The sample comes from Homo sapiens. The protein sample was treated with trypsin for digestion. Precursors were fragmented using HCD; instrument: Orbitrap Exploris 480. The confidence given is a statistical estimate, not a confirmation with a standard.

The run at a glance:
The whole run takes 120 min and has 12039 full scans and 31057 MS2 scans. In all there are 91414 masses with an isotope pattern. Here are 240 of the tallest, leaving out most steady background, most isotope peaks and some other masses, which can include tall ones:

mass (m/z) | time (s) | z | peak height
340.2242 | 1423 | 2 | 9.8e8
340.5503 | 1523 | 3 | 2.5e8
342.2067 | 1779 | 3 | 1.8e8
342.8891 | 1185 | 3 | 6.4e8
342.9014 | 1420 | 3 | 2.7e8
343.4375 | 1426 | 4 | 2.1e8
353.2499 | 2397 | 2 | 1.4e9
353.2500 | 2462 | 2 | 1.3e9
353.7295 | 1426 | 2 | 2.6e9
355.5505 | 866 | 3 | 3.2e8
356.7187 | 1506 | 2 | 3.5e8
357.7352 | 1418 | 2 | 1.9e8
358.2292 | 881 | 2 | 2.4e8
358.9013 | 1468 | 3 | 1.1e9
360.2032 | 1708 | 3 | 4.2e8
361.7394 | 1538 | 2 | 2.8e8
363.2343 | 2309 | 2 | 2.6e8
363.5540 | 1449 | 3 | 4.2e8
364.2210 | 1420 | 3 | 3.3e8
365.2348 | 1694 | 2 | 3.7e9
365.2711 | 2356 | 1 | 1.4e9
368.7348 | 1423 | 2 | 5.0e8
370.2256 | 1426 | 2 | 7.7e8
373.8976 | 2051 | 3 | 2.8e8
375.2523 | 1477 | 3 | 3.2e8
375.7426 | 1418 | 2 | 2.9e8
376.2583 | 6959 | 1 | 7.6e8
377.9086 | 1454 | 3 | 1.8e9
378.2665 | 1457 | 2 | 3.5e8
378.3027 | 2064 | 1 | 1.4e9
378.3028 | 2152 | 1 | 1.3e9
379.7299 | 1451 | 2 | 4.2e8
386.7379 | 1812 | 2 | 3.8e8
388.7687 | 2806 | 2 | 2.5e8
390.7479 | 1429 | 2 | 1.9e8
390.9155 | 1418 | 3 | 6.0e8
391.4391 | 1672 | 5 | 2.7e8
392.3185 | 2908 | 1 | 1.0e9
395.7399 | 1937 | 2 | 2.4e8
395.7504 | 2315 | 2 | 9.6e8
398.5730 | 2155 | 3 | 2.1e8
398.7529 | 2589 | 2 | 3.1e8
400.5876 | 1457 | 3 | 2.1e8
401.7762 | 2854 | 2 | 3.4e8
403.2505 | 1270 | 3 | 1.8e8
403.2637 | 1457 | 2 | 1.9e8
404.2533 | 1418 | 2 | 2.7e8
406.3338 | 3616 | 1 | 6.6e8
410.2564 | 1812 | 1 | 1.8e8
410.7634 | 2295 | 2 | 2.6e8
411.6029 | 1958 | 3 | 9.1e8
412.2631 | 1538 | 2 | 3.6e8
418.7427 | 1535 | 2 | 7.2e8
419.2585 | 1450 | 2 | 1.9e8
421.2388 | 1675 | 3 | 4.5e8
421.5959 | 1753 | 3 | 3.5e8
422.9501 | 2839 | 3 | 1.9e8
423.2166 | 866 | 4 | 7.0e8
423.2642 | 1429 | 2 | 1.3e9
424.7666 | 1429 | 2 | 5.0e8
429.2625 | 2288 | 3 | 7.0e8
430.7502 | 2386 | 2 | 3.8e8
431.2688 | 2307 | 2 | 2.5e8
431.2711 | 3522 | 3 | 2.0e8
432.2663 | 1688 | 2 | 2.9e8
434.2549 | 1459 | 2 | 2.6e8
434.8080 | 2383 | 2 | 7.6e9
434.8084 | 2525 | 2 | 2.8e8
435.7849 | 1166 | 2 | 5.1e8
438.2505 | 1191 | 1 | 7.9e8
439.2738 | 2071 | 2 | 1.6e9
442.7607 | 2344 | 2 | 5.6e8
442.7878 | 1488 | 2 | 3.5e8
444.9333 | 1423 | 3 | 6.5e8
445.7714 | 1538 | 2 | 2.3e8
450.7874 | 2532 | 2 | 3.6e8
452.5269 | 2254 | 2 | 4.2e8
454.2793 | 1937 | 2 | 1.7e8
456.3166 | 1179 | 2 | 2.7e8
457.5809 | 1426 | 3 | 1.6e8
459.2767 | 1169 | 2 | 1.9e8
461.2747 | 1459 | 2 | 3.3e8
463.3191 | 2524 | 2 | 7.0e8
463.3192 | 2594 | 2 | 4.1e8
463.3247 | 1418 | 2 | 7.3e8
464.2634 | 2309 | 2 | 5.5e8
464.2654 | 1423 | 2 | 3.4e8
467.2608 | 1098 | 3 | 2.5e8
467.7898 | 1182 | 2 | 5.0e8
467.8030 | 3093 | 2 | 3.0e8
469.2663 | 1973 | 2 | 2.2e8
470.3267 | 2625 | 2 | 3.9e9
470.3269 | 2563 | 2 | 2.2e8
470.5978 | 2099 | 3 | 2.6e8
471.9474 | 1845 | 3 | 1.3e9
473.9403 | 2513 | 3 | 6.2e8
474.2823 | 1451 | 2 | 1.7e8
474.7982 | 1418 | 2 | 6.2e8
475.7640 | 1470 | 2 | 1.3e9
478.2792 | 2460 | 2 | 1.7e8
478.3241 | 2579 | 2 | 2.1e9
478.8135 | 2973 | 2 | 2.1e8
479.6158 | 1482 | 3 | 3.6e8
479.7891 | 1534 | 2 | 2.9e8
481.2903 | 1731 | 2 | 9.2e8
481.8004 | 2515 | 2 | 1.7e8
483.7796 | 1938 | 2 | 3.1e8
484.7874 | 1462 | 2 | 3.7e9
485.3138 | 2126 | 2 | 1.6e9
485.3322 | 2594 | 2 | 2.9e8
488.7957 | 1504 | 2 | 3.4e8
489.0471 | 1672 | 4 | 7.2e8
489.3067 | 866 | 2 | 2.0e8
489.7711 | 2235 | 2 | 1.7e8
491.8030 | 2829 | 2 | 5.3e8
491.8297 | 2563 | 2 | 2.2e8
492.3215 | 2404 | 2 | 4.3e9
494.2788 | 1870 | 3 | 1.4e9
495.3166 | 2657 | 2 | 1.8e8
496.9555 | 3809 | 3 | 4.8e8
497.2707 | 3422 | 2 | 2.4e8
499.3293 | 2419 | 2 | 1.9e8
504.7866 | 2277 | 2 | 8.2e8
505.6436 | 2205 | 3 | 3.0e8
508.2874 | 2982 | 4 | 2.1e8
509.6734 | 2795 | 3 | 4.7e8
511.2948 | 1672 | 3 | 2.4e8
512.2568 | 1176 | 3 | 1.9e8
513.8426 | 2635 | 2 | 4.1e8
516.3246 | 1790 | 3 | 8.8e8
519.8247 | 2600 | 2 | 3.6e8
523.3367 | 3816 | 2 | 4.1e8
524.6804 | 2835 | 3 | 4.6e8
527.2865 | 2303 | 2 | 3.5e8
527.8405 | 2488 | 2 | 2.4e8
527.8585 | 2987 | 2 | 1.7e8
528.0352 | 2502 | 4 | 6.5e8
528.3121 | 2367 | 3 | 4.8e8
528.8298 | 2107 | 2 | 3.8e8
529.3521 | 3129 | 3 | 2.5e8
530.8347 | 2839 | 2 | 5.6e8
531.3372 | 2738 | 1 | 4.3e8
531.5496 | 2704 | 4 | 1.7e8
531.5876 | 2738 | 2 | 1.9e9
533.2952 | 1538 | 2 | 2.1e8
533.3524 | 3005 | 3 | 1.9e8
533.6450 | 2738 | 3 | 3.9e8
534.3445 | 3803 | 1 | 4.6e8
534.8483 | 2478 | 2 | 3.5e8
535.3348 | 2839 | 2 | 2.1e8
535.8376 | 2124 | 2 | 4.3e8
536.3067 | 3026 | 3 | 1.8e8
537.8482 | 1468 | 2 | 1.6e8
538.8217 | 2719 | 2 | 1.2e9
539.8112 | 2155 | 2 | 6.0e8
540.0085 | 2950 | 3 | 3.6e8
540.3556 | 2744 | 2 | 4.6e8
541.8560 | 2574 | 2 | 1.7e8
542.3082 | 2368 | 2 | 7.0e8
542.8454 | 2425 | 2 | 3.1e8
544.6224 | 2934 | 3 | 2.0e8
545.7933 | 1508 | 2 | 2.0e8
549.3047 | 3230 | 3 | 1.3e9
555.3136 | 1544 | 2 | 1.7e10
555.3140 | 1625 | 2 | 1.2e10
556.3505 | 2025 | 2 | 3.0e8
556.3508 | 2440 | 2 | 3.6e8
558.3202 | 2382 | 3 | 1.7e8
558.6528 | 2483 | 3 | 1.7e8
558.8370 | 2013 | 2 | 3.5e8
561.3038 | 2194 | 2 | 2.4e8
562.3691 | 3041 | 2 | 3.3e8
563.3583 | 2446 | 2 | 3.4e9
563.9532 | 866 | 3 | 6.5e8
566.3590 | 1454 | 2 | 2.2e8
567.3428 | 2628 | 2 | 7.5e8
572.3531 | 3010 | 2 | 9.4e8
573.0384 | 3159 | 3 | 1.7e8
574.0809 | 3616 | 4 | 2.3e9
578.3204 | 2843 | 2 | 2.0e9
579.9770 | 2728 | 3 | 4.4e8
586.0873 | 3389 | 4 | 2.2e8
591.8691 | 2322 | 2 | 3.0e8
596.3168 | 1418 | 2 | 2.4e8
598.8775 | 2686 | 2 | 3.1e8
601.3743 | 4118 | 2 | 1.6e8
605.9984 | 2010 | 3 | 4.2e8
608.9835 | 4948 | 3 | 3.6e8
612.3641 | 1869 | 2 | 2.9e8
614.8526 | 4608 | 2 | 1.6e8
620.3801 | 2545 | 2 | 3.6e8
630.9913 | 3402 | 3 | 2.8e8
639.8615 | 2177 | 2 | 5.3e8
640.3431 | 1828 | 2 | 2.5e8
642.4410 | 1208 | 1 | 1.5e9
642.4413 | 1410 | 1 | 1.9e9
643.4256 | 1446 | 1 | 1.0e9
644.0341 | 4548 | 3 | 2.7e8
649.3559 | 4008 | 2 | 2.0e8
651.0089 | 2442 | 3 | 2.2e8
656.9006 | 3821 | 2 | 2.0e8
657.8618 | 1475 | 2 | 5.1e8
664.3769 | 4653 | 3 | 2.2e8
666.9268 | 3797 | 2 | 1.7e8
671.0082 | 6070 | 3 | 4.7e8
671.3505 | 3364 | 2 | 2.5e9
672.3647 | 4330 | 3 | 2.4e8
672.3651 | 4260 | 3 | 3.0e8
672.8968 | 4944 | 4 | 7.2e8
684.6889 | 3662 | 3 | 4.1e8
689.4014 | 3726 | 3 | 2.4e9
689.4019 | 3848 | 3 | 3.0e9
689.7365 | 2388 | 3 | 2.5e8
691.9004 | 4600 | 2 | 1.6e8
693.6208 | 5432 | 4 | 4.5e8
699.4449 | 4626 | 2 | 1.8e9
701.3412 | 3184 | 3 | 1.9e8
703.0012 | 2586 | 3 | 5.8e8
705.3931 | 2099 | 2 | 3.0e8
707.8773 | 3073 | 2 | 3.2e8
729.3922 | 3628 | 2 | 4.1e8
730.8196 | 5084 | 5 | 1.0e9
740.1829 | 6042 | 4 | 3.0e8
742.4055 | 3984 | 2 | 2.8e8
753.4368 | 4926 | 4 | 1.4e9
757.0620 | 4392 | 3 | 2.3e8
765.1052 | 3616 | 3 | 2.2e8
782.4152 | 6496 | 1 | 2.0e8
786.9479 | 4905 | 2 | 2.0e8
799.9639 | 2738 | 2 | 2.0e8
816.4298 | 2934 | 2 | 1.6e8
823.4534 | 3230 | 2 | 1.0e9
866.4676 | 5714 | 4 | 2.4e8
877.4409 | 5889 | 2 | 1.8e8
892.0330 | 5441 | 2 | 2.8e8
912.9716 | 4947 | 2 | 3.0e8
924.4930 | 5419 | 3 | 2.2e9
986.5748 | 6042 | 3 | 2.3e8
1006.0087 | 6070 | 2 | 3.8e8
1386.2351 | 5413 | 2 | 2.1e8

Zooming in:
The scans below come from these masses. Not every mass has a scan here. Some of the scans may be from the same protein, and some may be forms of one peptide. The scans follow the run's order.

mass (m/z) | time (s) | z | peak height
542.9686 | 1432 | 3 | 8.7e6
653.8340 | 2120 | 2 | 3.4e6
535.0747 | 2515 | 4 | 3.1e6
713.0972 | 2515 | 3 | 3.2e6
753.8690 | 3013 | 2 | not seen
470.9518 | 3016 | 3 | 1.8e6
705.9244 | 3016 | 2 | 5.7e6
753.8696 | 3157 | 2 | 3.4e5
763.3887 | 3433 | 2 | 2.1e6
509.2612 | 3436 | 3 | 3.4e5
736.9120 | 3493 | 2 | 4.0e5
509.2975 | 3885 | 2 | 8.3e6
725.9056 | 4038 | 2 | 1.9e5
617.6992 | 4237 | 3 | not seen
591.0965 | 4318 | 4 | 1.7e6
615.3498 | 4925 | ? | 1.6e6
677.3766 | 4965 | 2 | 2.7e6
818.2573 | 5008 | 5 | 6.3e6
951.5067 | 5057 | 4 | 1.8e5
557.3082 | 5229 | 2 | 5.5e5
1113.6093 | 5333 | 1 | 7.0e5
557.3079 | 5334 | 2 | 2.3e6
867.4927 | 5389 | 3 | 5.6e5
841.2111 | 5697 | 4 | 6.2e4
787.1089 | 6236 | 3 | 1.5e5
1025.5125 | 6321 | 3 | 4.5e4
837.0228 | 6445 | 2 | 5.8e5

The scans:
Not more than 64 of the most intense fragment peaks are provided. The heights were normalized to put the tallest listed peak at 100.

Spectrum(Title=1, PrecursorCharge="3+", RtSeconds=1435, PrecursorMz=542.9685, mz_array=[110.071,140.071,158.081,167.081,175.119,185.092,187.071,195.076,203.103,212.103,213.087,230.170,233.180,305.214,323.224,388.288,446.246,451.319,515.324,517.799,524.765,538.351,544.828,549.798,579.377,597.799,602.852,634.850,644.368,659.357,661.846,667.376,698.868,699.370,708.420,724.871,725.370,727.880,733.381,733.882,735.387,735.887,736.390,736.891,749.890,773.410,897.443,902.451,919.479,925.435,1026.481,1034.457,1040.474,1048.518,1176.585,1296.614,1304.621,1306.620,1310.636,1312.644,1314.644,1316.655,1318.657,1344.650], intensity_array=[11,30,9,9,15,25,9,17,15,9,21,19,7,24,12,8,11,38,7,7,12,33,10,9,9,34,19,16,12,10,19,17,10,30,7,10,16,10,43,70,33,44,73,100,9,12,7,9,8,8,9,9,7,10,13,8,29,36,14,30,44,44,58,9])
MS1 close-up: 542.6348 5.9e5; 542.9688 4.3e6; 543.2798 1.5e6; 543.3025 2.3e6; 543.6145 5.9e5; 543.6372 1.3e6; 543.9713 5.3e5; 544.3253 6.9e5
Peak annotations: 451.319: y1 +K[TMTpro], 579.377: y2 +Q, 708.420: y3 +E, 919.479: b5, 1048.518: b6 +E, 524.765: b6(2+), 1176.585: b7 +Q, 515.324: b2-NH3, 644.368: b3-NH3, 773.410: b4-NH3, 902.451: b5-NH3, 305.214: intact tag
Ranked matches:
* [TMTpro]-AREEEEQK[TMTpro] (90%)
From: 28 kDa heat- and acid-stable phosphoprotein (PDAP1, Q13442)

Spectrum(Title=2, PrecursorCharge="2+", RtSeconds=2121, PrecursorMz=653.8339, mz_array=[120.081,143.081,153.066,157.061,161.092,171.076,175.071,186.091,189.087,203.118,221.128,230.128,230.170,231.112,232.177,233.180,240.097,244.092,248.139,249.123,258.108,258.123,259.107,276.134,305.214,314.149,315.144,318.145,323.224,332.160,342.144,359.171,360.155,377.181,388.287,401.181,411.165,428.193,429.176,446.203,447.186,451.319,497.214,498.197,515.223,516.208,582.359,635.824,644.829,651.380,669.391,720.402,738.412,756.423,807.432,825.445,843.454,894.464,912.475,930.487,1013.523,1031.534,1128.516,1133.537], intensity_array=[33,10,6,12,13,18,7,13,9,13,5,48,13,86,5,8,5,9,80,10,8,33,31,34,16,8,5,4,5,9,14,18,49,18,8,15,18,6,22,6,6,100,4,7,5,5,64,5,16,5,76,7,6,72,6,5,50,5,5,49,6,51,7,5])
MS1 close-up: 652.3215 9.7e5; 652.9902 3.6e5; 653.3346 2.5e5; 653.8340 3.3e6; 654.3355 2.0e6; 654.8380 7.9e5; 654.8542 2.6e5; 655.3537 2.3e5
Peak annotations: 451.319: y1 +K[TMTpro], 582.359: y2 +M, 669.391: y3 +S, 756.423: y4 +S, 843.454: y5 +S, 930.487: y6 +S, 1031.534: y7 +T, 276.134: b2 +QF, 377.181: b3 +T, 651.380: y3-H2O, 738.412: y4-H2O, 825.445: y5-H2O, 912.475: y6-H2O, 1013.523: y7-H2O, 258.123: b2-H2O, 259.107: b2-NH3, 359.171: b3-H2O, 360.155: b3-NH3, 446.203: b4-H2O, 447.186: b4-NH3, 248.139: a2, 644.829: parent-H2O(2+), 157.061: int(SS-H2O), 161.092: int(TS-CO), 171.076: int(TS-H2O), 175.071: int(SS), 189.087: int(TS), 221.128: int(FT-CO), 231.112: int(FT-H2O), 249.123: int(FT), 120.081: F immonium, 305.214: intact tag
Ranked matches:
* QFTSSSSMK[TMTpro] (99%)
From: Keratin, type I cytoskeletal 14 (KRT14, P02533) (or a close relative), a common contaminant

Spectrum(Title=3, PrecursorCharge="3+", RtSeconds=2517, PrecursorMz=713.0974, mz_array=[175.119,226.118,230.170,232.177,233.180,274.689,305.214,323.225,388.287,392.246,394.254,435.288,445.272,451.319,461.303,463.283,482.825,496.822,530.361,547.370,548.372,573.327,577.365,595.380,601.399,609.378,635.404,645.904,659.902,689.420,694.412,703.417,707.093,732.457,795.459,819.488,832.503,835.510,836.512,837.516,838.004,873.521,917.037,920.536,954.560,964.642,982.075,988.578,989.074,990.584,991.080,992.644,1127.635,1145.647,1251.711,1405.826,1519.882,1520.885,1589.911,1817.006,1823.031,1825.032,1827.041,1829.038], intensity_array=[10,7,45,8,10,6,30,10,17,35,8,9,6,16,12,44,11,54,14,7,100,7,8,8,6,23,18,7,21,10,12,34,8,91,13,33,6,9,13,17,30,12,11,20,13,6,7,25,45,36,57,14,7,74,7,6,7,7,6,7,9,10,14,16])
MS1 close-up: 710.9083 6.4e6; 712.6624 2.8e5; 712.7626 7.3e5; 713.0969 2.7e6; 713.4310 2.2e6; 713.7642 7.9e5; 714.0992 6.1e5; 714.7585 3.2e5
Peak annotations: 451.319: y1 +K[TMTpro], 548.372: y2 +P, 274.689: y2(2+), 635.404: y3 +S, 732.457: y4 +P, 819.488: y5 +S, 920.536: y6 +T, 1145.647: y8 +PQ, 573.327: y8(2+), 838.004: y10(2+) +PK[TMTpro], 873.521: y11(2+) +A, 392.246: b1 +[TMTpro]-S, 463.283: b2 +A, 992.644: b4 +PK[TMTpro], 496.822: b4(2+), 609.378: b6(2+) +PQ, 659.902: b7(2+) +T, 1405.826: b8 +S, 703.417: b8(2+), 1589.911: b10 +PS, 795.459: b10(2+), 530.361: y2-H2O, 1127.635: y8-H2O, 445.272: b2-H2O, 694.412: b8-H2O(2+), 435.288: a2, 964.642: a4, 707.093: parent-H2O(3+), 226.118: int(PQ), 601.399: int(APK[TMTpro]), 305.214: intact tag
Ranked matches:
* [TMTpro]-SAPK[TMTpro]PQTSPSPK[TMTpro] (99%)
From: Adenylyl cyclase-associated protein 1 (CAP1, Q01518)

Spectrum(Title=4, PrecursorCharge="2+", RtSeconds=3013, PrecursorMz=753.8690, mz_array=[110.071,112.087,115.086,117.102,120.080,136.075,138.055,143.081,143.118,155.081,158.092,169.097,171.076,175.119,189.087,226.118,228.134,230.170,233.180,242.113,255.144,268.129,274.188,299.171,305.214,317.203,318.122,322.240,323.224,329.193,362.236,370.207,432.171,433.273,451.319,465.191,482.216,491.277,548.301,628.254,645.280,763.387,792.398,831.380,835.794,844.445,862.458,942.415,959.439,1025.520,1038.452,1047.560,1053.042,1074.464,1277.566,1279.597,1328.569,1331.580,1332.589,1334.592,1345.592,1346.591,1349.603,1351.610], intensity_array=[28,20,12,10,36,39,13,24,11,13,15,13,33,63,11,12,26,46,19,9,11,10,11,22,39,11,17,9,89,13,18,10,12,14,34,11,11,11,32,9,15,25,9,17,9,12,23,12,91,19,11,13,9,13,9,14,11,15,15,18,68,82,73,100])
Peak annotations: 175.119: y1 +R, 482.216: y3 +FC[Carbamidomethyl], 645.280: y4 +Y, 831.380: y6 +SV, 959.439: y7 +Q, 1074.464: y8 +D, 433.273: b1 +[TMTpro]-Q, 548.301: b2 +D, 763.387: b4 +QS, 862.458: b5 +V, 1025.520: b6 +Y, 158.092: y1-NH3, 318.122: y2-NH3, 465.191: y3-NH3, 628.254: y4-NH3, 942.415: y7-NH3, 844.445: b5-H2O, 112.087: R-NH3 immonium, 120.080: F immonium, 136.075: Y immonium, 305.214: intact tag
Ranked matches:
* [TMTpro]-QDQSVYFC[Carbamidomethyl]R (99%)
From: Paired immunoglobulin-like type 2 receptor alpha (PILRA, Q9UKJ1)

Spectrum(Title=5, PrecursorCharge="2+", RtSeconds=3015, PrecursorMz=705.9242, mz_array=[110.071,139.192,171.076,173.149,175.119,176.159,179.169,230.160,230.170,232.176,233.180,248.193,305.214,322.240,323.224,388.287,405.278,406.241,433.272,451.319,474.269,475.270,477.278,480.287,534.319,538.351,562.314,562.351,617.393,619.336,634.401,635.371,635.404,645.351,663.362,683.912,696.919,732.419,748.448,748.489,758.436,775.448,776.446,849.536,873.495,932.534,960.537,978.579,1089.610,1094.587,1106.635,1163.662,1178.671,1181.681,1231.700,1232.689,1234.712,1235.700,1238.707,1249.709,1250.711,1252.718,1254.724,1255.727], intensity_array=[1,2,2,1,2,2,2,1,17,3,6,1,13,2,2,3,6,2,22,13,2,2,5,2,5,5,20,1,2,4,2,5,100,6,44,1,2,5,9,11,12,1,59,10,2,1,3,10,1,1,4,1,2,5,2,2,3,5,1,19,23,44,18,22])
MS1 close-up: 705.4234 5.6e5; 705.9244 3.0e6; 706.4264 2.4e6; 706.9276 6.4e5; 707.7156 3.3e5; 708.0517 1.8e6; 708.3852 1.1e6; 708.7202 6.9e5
Peak annotations: 451.319: y1 +K[TMTpro], 538.351: y2 +S, 635.404: y3 +P, 748.489: y4 +L, 849.536: y5 +T, 978.579: y6 +E, 433.272: b1 +[TMTpro]-Q, 562.314: b2 +E, 663.362: b3 +T, 776.446: b4 +L, 873.495: b5 +P, 960.537: b6 +S, 617.393: y3-H2O, 645.351: b3-H2O, 758.436: b4-H2O, 405.278: a1, 534.319: a2, 635.371: a3, 748.448: a4, 932.534: a6, 696.919: parent-H2O(2+), 305.214: intact tag
Ranked matches:
* [TMTpro]-QETLPSK[TMTpro] (99%)
From: Osteopontin (SPP1, P10451)

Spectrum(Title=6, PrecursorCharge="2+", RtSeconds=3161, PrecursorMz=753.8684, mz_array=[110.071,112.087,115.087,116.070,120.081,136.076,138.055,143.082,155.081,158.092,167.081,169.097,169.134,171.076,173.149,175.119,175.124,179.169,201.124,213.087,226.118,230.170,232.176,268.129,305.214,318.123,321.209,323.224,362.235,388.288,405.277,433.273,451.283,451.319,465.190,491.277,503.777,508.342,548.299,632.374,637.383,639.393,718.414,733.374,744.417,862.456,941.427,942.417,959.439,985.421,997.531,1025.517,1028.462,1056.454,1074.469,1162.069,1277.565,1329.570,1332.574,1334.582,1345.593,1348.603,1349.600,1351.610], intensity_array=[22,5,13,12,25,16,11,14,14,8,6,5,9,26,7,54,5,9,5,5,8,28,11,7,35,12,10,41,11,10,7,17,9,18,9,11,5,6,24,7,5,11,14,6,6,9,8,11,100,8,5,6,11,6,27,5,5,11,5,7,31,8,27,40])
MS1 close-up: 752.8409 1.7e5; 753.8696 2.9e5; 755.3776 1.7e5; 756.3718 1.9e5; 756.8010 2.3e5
Same precursor as scan 4, but 2 min later. Recurring here: that scan's b1, b2, b5, b6, y1, y7 and y8.
Peak annotations: 175.119: y1 +R, 959.439: y7, 1074.469: y8 +D, 433.273: b1 +[TMTpro]-Q, 548.299: b2 +D, 862.456: b5 +QSV, 1025.517: b6 +Y, 158.092: y1-NH3, 318.123: y2-NH3, 465.190: y3-NH3, 941.427: y7-H2O, 942.417: y7-NH3, 1056.454: y8-H2O, 405.277: a1, 997.531: a6, 112.087: R-NH3 immonium, 120.081: F immonium, 136.076: Y immonium, 305.214: intact tag
Ranked matches:
* [TMTpro]-QDQSVYFC[Carbamidomethyl]R (98%)
From: Paired immunoglobulin-like type 2 receptor alpha (PILRA, Q9UKJ1)

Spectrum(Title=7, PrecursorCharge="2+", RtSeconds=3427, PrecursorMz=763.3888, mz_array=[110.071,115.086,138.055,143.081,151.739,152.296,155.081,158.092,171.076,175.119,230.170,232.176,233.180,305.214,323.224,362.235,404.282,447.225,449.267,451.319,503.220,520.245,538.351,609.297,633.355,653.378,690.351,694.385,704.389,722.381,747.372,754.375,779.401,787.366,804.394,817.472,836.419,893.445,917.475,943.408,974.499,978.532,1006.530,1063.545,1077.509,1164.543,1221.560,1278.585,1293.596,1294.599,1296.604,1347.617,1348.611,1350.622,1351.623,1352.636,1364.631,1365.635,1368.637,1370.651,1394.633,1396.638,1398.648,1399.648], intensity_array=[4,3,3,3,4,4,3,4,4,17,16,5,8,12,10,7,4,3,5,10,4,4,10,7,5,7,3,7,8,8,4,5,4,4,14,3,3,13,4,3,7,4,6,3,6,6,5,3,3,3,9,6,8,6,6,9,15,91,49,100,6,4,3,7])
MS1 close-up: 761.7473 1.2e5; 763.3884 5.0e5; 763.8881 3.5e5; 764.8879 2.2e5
Peak annotations: 175.119: y1 +R, 520.245: y6, 690.351: y8 +GI, 747.372: y9 +G, 804.394: y10 +G, 917.475: y11 +I, 974.499: y12 +G, 1077.509: y13 +C, 1164.543: y14 +S, 362.235: b1 +[TMTpro]-G, 449.267: b2 +S, 609.297: b4 +CG, 722.381: b5 +I, 779.401: b6 +G, 836.419: b7 +G, 893.445: b8 +G, 1006.530: b9 +I, 1063.545: b10 +G, 158.092: y1-NH3, 503.220: y6-NH3, 787.366: y10-NH3, 694.385: a5, 978.532: a9, 754.375: parent-H2O(2+), 305.214: intact tag
Ranked matches:
* [TMTpro]-GSCGIGGGIGGGSSR (99%)
From: Keratin, type I cytoskeletal 14 (KRT14, P02533) (or a close relative), a common contaminant

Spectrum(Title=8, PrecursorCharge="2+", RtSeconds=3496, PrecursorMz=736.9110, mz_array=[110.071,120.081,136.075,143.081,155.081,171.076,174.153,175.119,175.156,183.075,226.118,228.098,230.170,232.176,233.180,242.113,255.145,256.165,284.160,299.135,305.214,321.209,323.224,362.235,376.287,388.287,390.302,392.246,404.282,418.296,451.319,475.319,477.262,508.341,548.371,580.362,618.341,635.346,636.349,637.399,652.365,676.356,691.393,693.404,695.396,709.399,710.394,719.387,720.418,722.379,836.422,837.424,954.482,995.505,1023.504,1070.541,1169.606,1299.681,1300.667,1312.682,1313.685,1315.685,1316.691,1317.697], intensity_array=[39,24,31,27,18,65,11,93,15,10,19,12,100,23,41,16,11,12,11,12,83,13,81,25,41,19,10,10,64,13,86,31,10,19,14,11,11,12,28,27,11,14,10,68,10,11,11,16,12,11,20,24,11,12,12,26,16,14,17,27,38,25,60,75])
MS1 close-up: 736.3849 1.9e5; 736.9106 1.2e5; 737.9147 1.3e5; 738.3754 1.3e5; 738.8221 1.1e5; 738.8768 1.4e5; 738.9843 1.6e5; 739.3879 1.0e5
Peak annotations: 451.319: y1 +K[TMTpro], 637.399: y2 +W, 404.282: b1 +[TMTpro]-V, 475.319: b2 +A, 635.346: b3 +C[Carbamidomethyl], 722.379: b4 +S, 836.422: b5 +N, 376.287: a1, 305.214: intact tag
Ranked matches:
* [TMTpro]-VAC[Carbamidomethyl]SNWK[TMTpro] (95%)
From: Carbohydrate sulfotransferase 14 (CHST14, Q8NCH0)

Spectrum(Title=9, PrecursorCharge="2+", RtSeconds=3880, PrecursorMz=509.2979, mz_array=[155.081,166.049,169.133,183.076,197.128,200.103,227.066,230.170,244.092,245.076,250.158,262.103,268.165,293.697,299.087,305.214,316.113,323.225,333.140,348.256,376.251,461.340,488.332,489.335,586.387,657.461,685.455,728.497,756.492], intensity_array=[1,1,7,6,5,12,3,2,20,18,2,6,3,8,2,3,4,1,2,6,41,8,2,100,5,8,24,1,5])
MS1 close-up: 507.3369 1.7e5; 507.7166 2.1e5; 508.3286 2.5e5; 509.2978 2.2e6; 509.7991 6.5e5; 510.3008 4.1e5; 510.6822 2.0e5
Peak annotations: 262.103: y2 +QD, 333.140: y3 +A, 376.251: b1 +[TMTpro]-A, 489.335: b2 +I, 586.387: b3 +P, 685.455: b4 +V, 756.492: b5 +A, 244.092: y2-H2O, 245.076: y2-NH3, 316.113: y3-NH3, 348.256: a1, 461.340: a2, 657.461: a4, 728.497: a5, 169.133: int(PV-CO), 197.128: int(PV), 200.103: int(AQ), 268.165: int(PVA), 305.214: intact tag
Ranked matches:
* [TMTpro]-AIPVAQD (98%)
From: Osteopontin (SPP1, P10451)

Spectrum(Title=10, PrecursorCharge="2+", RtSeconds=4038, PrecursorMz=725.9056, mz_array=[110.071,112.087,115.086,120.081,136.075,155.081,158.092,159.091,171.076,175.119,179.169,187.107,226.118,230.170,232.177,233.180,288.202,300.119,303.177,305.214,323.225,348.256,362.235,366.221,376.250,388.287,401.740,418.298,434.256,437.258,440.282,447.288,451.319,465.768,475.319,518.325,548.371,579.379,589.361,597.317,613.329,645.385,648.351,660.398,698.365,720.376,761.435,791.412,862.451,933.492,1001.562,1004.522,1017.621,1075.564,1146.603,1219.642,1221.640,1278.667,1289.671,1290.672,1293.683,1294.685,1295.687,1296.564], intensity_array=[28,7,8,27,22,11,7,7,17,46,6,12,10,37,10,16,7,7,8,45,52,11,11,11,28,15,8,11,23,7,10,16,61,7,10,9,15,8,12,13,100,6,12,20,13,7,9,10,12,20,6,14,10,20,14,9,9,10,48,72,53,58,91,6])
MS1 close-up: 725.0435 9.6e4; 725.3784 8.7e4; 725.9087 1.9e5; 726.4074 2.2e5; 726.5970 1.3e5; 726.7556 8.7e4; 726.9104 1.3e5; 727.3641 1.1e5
Peak annotations: 175.119: y1 +R, 303.177: y3 +AG, 720.376: y8, 791.412: y9 +A, 862.451: y10 +A, 933.492: y11 +A, 1004.522: y12 +A, 1075.564: y13 +A, 376.250: b1 +[TMTpro]-A, 447.288: b2 +A, 518.325: b3 +A, 589.361: b4 +A, 660.398: b5 +A, 1001.562: b10, 158.092: y1-NH3, 348.256: a1, 112.087: R-NH3 immonium, 120.081: F immonium, 305.214: intact tag
Ranked matches:
* [TMTpro]-AAAAAAAAGAFAGR (99%)
From: Solute carrier family 15 member 4 (SLC15A4, Q8N697)

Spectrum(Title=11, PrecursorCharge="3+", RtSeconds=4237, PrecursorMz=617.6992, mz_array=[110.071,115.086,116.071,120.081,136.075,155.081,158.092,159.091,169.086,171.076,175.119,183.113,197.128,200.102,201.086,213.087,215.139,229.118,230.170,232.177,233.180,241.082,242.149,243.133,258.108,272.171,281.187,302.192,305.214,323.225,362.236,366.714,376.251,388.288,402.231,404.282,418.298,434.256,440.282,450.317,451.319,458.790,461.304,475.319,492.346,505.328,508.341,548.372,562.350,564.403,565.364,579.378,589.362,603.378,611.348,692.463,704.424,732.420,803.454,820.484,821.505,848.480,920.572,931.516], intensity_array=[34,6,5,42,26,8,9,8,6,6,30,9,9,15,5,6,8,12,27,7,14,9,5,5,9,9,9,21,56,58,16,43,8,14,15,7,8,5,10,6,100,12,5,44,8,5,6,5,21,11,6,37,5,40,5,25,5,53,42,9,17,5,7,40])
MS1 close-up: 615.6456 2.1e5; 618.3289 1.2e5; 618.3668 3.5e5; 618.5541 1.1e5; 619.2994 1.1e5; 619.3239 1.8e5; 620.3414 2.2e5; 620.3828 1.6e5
Peak annotations: 451.319: y1 +K[TMTpro], 579.378: y2 +Q, 692.463: y3 +L, 821.505: y4 +E, 920.572: y5 +V, 362.236: b1 +[TMTpro]-G, 475.319: b2 +I, 603.378: b3 +Q, 732.420: b4 +E, 803.454: b5 +A, 931.516: b6 +Q, 562.350: y2-NH3, 704.424: a4, 305.214: intact tag
Ranked matches:
* [TMTpro]-GIQEAQVELQK[TMTpro] (99%)
From: Pyridoxal-dependent decarboxylase domain-containing protein 1 (PDXDC1, Q6P996)

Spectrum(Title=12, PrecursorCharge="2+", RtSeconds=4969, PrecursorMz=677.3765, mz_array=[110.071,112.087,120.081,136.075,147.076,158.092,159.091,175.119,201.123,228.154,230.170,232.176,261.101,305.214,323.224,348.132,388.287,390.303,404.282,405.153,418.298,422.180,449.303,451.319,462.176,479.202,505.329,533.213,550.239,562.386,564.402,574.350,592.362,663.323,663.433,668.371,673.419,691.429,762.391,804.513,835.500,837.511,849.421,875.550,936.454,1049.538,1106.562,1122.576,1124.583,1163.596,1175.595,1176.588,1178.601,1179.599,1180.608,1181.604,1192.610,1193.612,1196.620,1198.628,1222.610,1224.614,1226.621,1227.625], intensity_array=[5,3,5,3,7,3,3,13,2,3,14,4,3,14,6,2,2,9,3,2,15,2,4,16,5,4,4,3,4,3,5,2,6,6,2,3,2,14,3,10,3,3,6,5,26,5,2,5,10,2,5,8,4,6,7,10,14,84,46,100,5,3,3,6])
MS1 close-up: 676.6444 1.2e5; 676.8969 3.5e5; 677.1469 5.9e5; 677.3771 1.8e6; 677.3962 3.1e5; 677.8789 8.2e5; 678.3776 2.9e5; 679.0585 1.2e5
Peak annotations: 175.119: y1 +R, 422.180: y4 +GSC, 479.202: y5 +G, 550.239: y6 +A, 663.323: y7 +L, 762.391: y8 +V, 849.421: y9 +S, 936.454: y10 +S, 418.298: b1 +[TMTpro]-I, 505.329: b2 +S, 592.362: b3 +S, 691.429: b4 +V, 804.513: b5 +L, 875.550: b6 +A, 158.092: y1-NH3, 261.101: y2-NH3, 348.132: y3-NH3, 405.153: y4-NH3, 462.176: y5-NH3, 533.213: y6-NH3, 574.350: b3-H2O, 673.419: b4-H2O, 390.303: a1, 663.433: a4, 668.371: parent-H2O(2+), 112.087: R-NH3 immonium, 305.214: intact tag
Ranked matches:
* [TMTpro]-ISSVLAGGSCR (99%)
From: Keratin, type I cytoskeletal 14 (KRT14, P02533) (or a close relative), a common contaminant

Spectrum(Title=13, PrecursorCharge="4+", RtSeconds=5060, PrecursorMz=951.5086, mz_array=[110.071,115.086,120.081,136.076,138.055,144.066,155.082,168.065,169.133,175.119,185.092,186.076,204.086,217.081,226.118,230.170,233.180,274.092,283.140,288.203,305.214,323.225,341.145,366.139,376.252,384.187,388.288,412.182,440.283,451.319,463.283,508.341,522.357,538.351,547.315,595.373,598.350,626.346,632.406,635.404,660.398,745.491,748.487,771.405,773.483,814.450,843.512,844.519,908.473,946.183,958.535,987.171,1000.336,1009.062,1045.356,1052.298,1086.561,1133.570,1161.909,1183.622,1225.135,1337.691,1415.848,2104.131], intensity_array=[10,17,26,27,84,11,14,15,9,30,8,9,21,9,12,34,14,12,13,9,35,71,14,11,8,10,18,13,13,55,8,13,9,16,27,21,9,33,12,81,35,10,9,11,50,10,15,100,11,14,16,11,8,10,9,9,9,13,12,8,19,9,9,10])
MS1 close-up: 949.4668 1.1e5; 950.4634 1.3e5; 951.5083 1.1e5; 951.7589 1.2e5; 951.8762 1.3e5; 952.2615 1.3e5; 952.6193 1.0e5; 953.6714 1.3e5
Compared with scan 5, the neutral mass is about 2392.17 Da heavier. Recurring here: that scan's y1, y2, y3 and y4.
Peak annotations: 451.319: y1 +K[TMTpro], 538.351: y2 +S, 635.404: y3 +P, 748.487: y4 +L, 843.512: y9(2+), 958.535: y11(2+) +N[Deamidated]D, 1009.062: y12(2+) +T, 1225.135: y16(2+), 987.171: y21(3+), 547.315: b2 +[TMTpro]-QN, 660.398: b3 +L, 773.483: b4 +L, 844.519: b5 +A, 632.406: a3, 745.491: a4, 341.145: int(PQN[Deamidated]), 412.182: int(APQN[Deamidated]), 120.081: F immonium, 305.214: intact tag
Ranked matches:
* [TMTpro]-QNLLAPQN[Deamidated]AVSSEETN[Deamidated]DFK[TMTpro]QETLPSK[TMTpro] (55%)
* [TMTpro]-QNLLAPQ[Deamidated]NAVSSEETN[Deamidated]DFK[TMTpro]QETLPSK[TMTpro] (20%)
* [TMTpro]-QNLLAPQNAVSSEETN[Deamidated]DFK[TMTpro]QETLPSK[TMTpro] isolated at M+1 (5%)
From: Osteopontin (SPP1, P10451)

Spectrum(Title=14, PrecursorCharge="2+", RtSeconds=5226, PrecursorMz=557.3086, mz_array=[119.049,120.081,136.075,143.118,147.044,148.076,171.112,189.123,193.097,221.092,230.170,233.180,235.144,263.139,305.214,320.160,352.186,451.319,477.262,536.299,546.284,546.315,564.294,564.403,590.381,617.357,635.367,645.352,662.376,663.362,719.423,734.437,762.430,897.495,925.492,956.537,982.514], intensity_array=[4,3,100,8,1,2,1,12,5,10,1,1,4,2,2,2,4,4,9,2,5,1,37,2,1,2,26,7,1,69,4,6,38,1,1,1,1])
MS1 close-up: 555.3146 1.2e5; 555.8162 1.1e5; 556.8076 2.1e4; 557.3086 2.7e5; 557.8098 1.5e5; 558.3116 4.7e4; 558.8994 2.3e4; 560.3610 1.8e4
Peak annotations: 189.123: y2 +GL, 352.186: y3 +Y, 477.262: b2 +[TMTpro]-GD, 564.294: b3 +S, 663.362: b4 +V, 762.430: b5 +V, 925.492: b6 +Y, 982.514: b7 +G, 171.112: y2-H2O, 546.284: b3-H2O, 645.352: b4-H2O, 536.299: a3, 635.367: a4, 734.437: a5, 897.495: a6, 193.097: int(YG-CO), 221.092: int(YG), 235.144: int(VY-CO), 263.139: int(VY), 320.160: int(VYG), 136.075: Y immonium, 305.214: intact tag
Ranked matches:
* [TMTpro]-GDSVVYGL (99%)
From: Osteopontin (SPP1, P10451)

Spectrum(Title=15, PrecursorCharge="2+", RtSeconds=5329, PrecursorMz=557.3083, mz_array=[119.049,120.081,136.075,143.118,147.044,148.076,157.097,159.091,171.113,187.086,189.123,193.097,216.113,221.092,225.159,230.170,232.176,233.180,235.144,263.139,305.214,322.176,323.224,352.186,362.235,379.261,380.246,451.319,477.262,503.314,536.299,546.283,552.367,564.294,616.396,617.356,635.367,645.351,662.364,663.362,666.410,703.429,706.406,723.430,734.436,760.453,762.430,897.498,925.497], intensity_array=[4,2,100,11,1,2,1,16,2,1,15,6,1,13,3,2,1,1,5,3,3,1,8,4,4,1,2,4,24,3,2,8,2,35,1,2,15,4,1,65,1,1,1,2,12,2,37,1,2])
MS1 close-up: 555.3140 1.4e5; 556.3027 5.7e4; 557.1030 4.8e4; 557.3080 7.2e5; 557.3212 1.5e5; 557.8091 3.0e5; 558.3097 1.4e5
Same precursor as scan 14, but 2 min later. Shared peaks include scan 14's b2, b3, b4, b5, b6, y2 and y3.
Peak annotations: 189.123: y2 +GL, 352.186: y3 +Y, 362.235: b1 +[TMTpro]-G, 477.262: b2 +D, 564.294: b3 +S, 663.362: b4 +V, 762.430: b5 +V, 925.497: b6 +Y, 171.113: y2-H2O, 546.283: b3-H2O, 645.351: b4-H2O, 536.299: a3, 635.367: a4, 734.436: a5, 897.498: a6, 193.097: int(YG-CO), 221.092: int(YG), 235.144: int(VY-CO), 263.139: int(VY), 136.075: Y immonium, 305.214: intact tag
Ranked matches:
* [TMTpro]-GDSVVYGL (99%)
From: Osteopontin (SPP1, P10451)

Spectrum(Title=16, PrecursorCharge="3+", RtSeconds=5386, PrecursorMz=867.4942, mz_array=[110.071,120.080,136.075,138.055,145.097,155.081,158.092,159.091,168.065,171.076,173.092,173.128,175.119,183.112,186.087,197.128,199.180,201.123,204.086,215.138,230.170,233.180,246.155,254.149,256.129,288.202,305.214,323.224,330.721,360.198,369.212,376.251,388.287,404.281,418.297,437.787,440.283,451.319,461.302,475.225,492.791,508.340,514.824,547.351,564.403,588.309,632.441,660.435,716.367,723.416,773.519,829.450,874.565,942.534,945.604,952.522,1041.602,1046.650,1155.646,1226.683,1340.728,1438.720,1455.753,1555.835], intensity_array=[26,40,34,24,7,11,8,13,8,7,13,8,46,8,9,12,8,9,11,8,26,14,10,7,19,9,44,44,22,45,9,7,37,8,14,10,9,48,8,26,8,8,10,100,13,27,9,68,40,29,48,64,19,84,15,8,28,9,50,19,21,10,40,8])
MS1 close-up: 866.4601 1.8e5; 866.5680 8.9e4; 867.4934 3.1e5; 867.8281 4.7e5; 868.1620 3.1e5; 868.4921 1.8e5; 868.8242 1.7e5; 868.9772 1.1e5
Peak annotations: 175.119: y1 +R, 246.155: y2 +A, 360.198: y3 +N, 475.225: y4 +D, 588.309: y5 +I, 716.367: y6 +Q, 829.450: y7 +L, 942.534: y8 +L, 1041.602: y9 +V, 1155.646: y10 +N, 1226.683: y11 +A, 1340.728: y12 +N, 1455.753: y13 +D, 547.351: b2 +NK[TMTpro], 660.435: b3 +I, 330.721: b3(2+), 773.519: b4 +L, 874.565: b5 +T, 437.787: b5(2+), 945.604: b6 +A, 1046.650: b7 +T, 723.416: b11(2+), 158.092: y1-NH3, 1438.720: y13-NH3, 514.824: b7-H2O(2+), 632.441: a3, 145.097: int(TA-CO), 155.081: int(TA-H2O), 173.092: int(TA), 173.128: int(TV-CO), 183.112: int(TV-H2O), 186.087: int(NA), 197.128: int(LT-H2O), 201.123: int(TV), 215.138: int(LT), 440.283: int(NVLL), 305.214: intact tag
Ranked matches:
* NK[TMTpro]ILTATVDNANVLLQIDNAR (99%)
From: Keratin, type I cytoskeletal 14 (KRT14, P02533) (or a close relative), a common contaminant

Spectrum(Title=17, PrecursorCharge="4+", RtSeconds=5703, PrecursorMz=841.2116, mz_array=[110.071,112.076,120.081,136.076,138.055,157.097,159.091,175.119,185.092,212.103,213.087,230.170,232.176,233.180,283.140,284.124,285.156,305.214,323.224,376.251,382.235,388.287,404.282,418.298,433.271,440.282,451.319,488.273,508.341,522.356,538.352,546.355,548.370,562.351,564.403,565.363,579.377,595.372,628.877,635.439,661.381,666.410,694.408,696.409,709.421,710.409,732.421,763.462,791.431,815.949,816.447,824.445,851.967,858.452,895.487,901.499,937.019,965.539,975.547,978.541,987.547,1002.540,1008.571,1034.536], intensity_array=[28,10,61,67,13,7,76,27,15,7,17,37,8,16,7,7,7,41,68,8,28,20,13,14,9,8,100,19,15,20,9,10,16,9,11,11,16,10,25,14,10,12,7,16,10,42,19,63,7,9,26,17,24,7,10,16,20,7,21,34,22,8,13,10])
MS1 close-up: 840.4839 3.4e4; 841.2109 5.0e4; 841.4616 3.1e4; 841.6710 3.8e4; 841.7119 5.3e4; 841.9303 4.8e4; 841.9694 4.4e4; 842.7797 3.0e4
Peak annotations: 451.319: y1 +K[TMTpro], 579.377: y2 +Q, 666.410: y3 +S, 763.462: y4 +P, 382.235: y4(2+), 975.547: y6 +PD, 488.273: y6(2+), 433.271: b1 +[TMTpro]-Q, 546.355: b2 +L, 709.421: b3 +Y, 824.445: b4 +N[Deamidated], 628.877: b5(2+) +K[TMTpro], 710.409: b6(2+) +Y, 816.447: b8(2+) +PD, 851.967: b9(2+) +A, 901.499: b10(2+) +V, 937.019: b11(2+) +A, 987.547: b12(2+) +T, 562.351: y2-NH3, 978.541: b12-H2O(2+), 157.097: int(PS-CO), 185.092: int(PS), 212.103: int(NP), 213.087: int(PD), 284.124: int(PDA), 136.076: Y immonium, 159.091: W immonium, 305.214: intact tag
Ranked matches:
* [TMTpro]-QLYN[Deamidated]K[TMTpro]YPDAVATWLNPDPSQK[TMTpro] (99%)
From: Osteopontin (SPP1, P10451)

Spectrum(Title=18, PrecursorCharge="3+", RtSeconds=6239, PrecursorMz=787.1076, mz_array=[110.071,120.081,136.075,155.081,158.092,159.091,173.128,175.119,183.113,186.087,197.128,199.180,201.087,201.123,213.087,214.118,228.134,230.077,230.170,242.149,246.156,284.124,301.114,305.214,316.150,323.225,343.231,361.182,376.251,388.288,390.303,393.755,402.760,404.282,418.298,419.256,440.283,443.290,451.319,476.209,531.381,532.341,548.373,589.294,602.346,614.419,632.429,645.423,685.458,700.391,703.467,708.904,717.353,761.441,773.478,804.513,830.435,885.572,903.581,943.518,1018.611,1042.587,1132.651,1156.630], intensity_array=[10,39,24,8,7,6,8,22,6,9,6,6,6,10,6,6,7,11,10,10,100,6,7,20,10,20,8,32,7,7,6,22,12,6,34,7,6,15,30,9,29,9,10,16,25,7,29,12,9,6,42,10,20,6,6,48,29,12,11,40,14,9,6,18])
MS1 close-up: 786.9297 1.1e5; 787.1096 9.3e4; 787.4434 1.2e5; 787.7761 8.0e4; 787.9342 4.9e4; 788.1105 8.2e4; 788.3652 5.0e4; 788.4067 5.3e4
Peak annotations: 175.119: y1 +R, 246.156: y2 +A, 361.182: y3 +N[Deamidated], 476.209: y4 +D, 589.294: y5 +I, 717.353: y6 +Q, 830.435: y7 +L, 943.518: y8 +L, 1042.587: y9 +V, 1156.630: y10 +N, 418.298: b1 +[TMTpro]-I, 531.381: b2 +L, 632.429: b3 +T, 703.467: b4 +A, 804.513: b5 +T, 903.581: b6 +V, 1018.611: b7 +D, 1132.651: b8 +N, 158.092: y1-NH3, 614.419: b3-H2O, 685.458: b4-H2O, 885.572: b6-H2O, 390.303: a1, 173.128: int(TV-CO), 183.113: int(TV-H2O), 186.087: int(NA), 201.123: int(TV), 214.118: int(NV), 230.077: int(DN), 242.149: int(LQ), 301.114: int(DNA), 316.150: int(TVD), 440.283: int(NVLL), 305.214: intact tag
Ranked matches:
* [TMTpro]-ILTATVDNANVLLQIDN[Deamidated]AR (99%)
From: Keratin, type I cytoskeletal 14 (KRT14, P02533) (or a close relative), a common contaminant

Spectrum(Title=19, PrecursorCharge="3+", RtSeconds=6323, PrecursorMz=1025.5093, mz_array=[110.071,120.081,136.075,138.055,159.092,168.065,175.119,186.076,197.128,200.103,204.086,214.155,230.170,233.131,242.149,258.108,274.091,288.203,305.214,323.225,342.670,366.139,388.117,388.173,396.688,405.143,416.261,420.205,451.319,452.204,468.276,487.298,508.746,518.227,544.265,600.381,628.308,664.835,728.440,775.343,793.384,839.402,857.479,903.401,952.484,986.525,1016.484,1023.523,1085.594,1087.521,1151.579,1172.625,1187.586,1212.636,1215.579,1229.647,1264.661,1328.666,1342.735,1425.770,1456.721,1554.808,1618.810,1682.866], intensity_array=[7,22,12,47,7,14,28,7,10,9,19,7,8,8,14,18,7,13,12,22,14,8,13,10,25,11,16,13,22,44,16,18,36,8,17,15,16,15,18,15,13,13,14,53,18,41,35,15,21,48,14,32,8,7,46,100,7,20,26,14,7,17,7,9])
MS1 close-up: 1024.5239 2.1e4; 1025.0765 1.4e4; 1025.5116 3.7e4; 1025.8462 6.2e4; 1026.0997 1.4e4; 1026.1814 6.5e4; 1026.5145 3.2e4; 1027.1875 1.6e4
Peak annotations: 175.119: y1 +R, 288.203: y2 +L, 416.261: y3 +Q, 487.298: y4 +A, 600.381: y5 +L, 728.440: y6 +Q, 857.479: y7 +E, 986.525: y8 +E, 1085.594: y9 +V, 1172.625: y10 +S, 1229.647: y11 +G, 1342.735: y12 +I, 1618.810: y14 +EM[Oxidation], 468.276: b1 +[TMTpro]-Y, 628.308: b2 +C[Carbamidomethyl], 775.343: b3 +M[Oxidation], 903.401: b4 +Q, 1016.484: b5 +L, 1087.521: b6 +A, 1215.579: b7 +Q, 1328.666: b8 +I, 1456.721: b9 +Q, 1425.770: y13-CH4SO, 1554.808: y14-CH4SO, 1682.866: y15-CH4SO, 839.402: b4-CH4SO, 952.484: b5-CH4SO, 1023.523: b6-CH4SO, 1151.579: b7-CH4SO, 1264.661: b8-CH4SO, 1187.586: a7, 200.103: int(AQ), 214.155: int(QL-CO), 242.149: int(QL), 258.108: int(QE), 405.143: int(QEM[Oxidation]), 518.227: int(IQEM[Oxidation]), 136.075: Y immonium, 305.214: intact tag
Ranked matches:
* [TMTpro]-YC[Carbamidomethyl]M[Oxidation]QLAQIQEM[Oxidation]IGSVEEQLAQLR (99%)
From: Keratin, type I cytoskeletal 14 (KRT14, P02533) (or a close relative), a common contaminant

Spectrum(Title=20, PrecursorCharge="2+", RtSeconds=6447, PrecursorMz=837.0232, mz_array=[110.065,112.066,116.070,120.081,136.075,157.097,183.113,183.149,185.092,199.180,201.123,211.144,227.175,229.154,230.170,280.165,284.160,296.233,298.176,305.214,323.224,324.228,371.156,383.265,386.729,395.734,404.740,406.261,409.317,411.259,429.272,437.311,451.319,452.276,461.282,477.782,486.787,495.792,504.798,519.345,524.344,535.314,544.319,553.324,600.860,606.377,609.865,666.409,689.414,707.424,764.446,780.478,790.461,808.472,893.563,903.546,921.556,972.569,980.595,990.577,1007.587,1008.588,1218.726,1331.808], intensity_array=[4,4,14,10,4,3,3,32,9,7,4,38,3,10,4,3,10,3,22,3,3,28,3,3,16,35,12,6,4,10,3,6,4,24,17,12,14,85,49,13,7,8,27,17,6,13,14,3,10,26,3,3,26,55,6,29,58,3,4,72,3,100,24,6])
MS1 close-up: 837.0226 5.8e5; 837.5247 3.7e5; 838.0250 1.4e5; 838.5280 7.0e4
Peak annotations: 116.070: y1 +P, 229.154: y2 +I, 406.261: b1 +[TMTpro]-T, 519.345: b2 +I, 606.377: b3 +S, 707.424: b4 +T, 808.472: b5 +T, 921.556: b6 +I, 1008.588: b7 +S, 1218.726: b9 +PL, 1331.808: b10 +L, 211.144: y2-H2O, 324.228: y3-H2O, 437.311: y4-H2O, 689.414: b4-H2O, 790.461: b5-H2O, 903.546: b6-H2O, 990.577: b7-H2O, 780.478: a5, 893.563: a6, 980.595: a7, 157.097: int(SP-CO), 183.113: int(IS-H2O), 185.092: int(SP), 199.180: int(LL-CO), 201.123: int(IS), 227.175: int(LL), 280.165: int(ISP-H2O), 298.176: int(ISP), 411.259: int(ISPL), 305.214: intact tag
Ranked matches:
* [TMTpro]-TISTTISPLLLIP (99%)
From: Arachidonate 5-lipoxygenase-activating protein (ALOX5AP, P20292)

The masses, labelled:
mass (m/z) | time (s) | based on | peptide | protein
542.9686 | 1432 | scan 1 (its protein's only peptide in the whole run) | [TMTpro]-AREEEEQK[TMTpro] | PDAP1 (rests on one peptide)
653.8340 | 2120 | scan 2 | QFTSSSSMK[TMTpro] | KRT14 (or a close relative), a contaminant
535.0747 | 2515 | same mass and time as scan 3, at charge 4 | [TMTpro]-SAPK[TMTpro]PQTSPSPK[TMTpro] | CAP1
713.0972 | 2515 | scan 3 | [TMTpro]-SAPK[TMTpro]PQTSPSPK[TMTpro] | CAP1
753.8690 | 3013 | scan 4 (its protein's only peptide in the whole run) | [TMTpro]-QDQSVYFC[Carbamidomethyl]R | PILRA (rests on one peptide)
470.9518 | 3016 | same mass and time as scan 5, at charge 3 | [TMTpro]-QETLPSK[TMTpro] | SPP1
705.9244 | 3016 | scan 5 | [TMTpro]-QETLPSK[TMTpro] | SPP1
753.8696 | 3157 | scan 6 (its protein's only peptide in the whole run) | [TMTpro]-QDQSVYFC[Carbamidomethyl]R | PILRA (rests on one peptide)
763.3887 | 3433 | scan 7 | [TMTpro]-GSCGIGGGIGGGSSR | KRT14 (or a close relative), a contaminant
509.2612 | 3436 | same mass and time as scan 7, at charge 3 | [TMTpro]-GSCGIGGGIGGGSSR | KRT14 (or a close relative), a contaminant
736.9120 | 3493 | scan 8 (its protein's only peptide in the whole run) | [TMTpro]-VAC[Carbamidomethyl]SNWK[TMTpro] | CHST14 (rests on one peptide)
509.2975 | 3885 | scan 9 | [TMTpro]-AIPVAQD | SPP1
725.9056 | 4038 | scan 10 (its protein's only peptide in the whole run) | [TMTpro]-AAAAAAAAGAFAGR | SLC15A4 (rests on one peptide)
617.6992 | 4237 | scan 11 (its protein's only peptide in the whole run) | [TMTpro]-GIQEAQVELQK[TMTpro] | PDXDC1 (rests on one peptide)
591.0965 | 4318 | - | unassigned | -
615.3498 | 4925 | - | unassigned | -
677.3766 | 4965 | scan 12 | [TMTpro]-ISSVLAGGSCR | KRT14 (or a close relative), a contaminant
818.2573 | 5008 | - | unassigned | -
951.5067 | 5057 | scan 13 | [TMTpro]-QNLLAPQN[Deamidated]AVSSEETN[Deamidated]DFK[TMTpro]QETLPSK[TMTpro] (modification uncertain) | SPP1
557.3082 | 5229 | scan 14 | [TMTpro]-GDSVVYGL | SPP1
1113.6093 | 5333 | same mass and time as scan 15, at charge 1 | [TMTpro]-GDSVVYGL | SPP1
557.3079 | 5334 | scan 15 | [TMTpro]-GDSVVYGL | SPP1
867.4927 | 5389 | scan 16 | NK[TMTpro]ILTATVDNANVLLQIDNAR | KRT14 (or a close relative), a contaminant
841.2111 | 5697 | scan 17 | [TMTpro]-QLYN[Deamidated]K[TMTpro]YPDAVATWLNPDPSQK[TMTpro] | SPP1
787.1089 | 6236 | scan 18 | [TMTpro]-ILTATVDNANVLLQIDN[Deamidated]AR | KRT14 (or a close relative), a contaminant
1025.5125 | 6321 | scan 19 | [TMTpro]-YC[Carbamidomethyl]M[Oxidation]QLAQIQEM[Oxidation]IGSVEEQLAQLR | KRT14 (or a close relative), a contaminant
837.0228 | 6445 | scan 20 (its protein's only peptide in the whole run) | [TMTpro]-TISTTISPLLLIP | ALOX5AP (rests on one peptide)

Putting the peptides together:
- Scans 2, 7, 12, 16, 18 and 19: 6 peptides of Keratin, type I cytoskeletal 14 (KRT14, P02533), a common contaminant. These scans cover residues 7-41, 174-194 and 366-388 of its 472 residues. 3 of the peptides could also come from a close relative.
- Scans 5, 9, 13, 14, 15 and 17: 5 peptides of Osteopontin (SPP1, P10451). These scans cover residues 31-77, 160-167 and 204-210 of its 314 residues.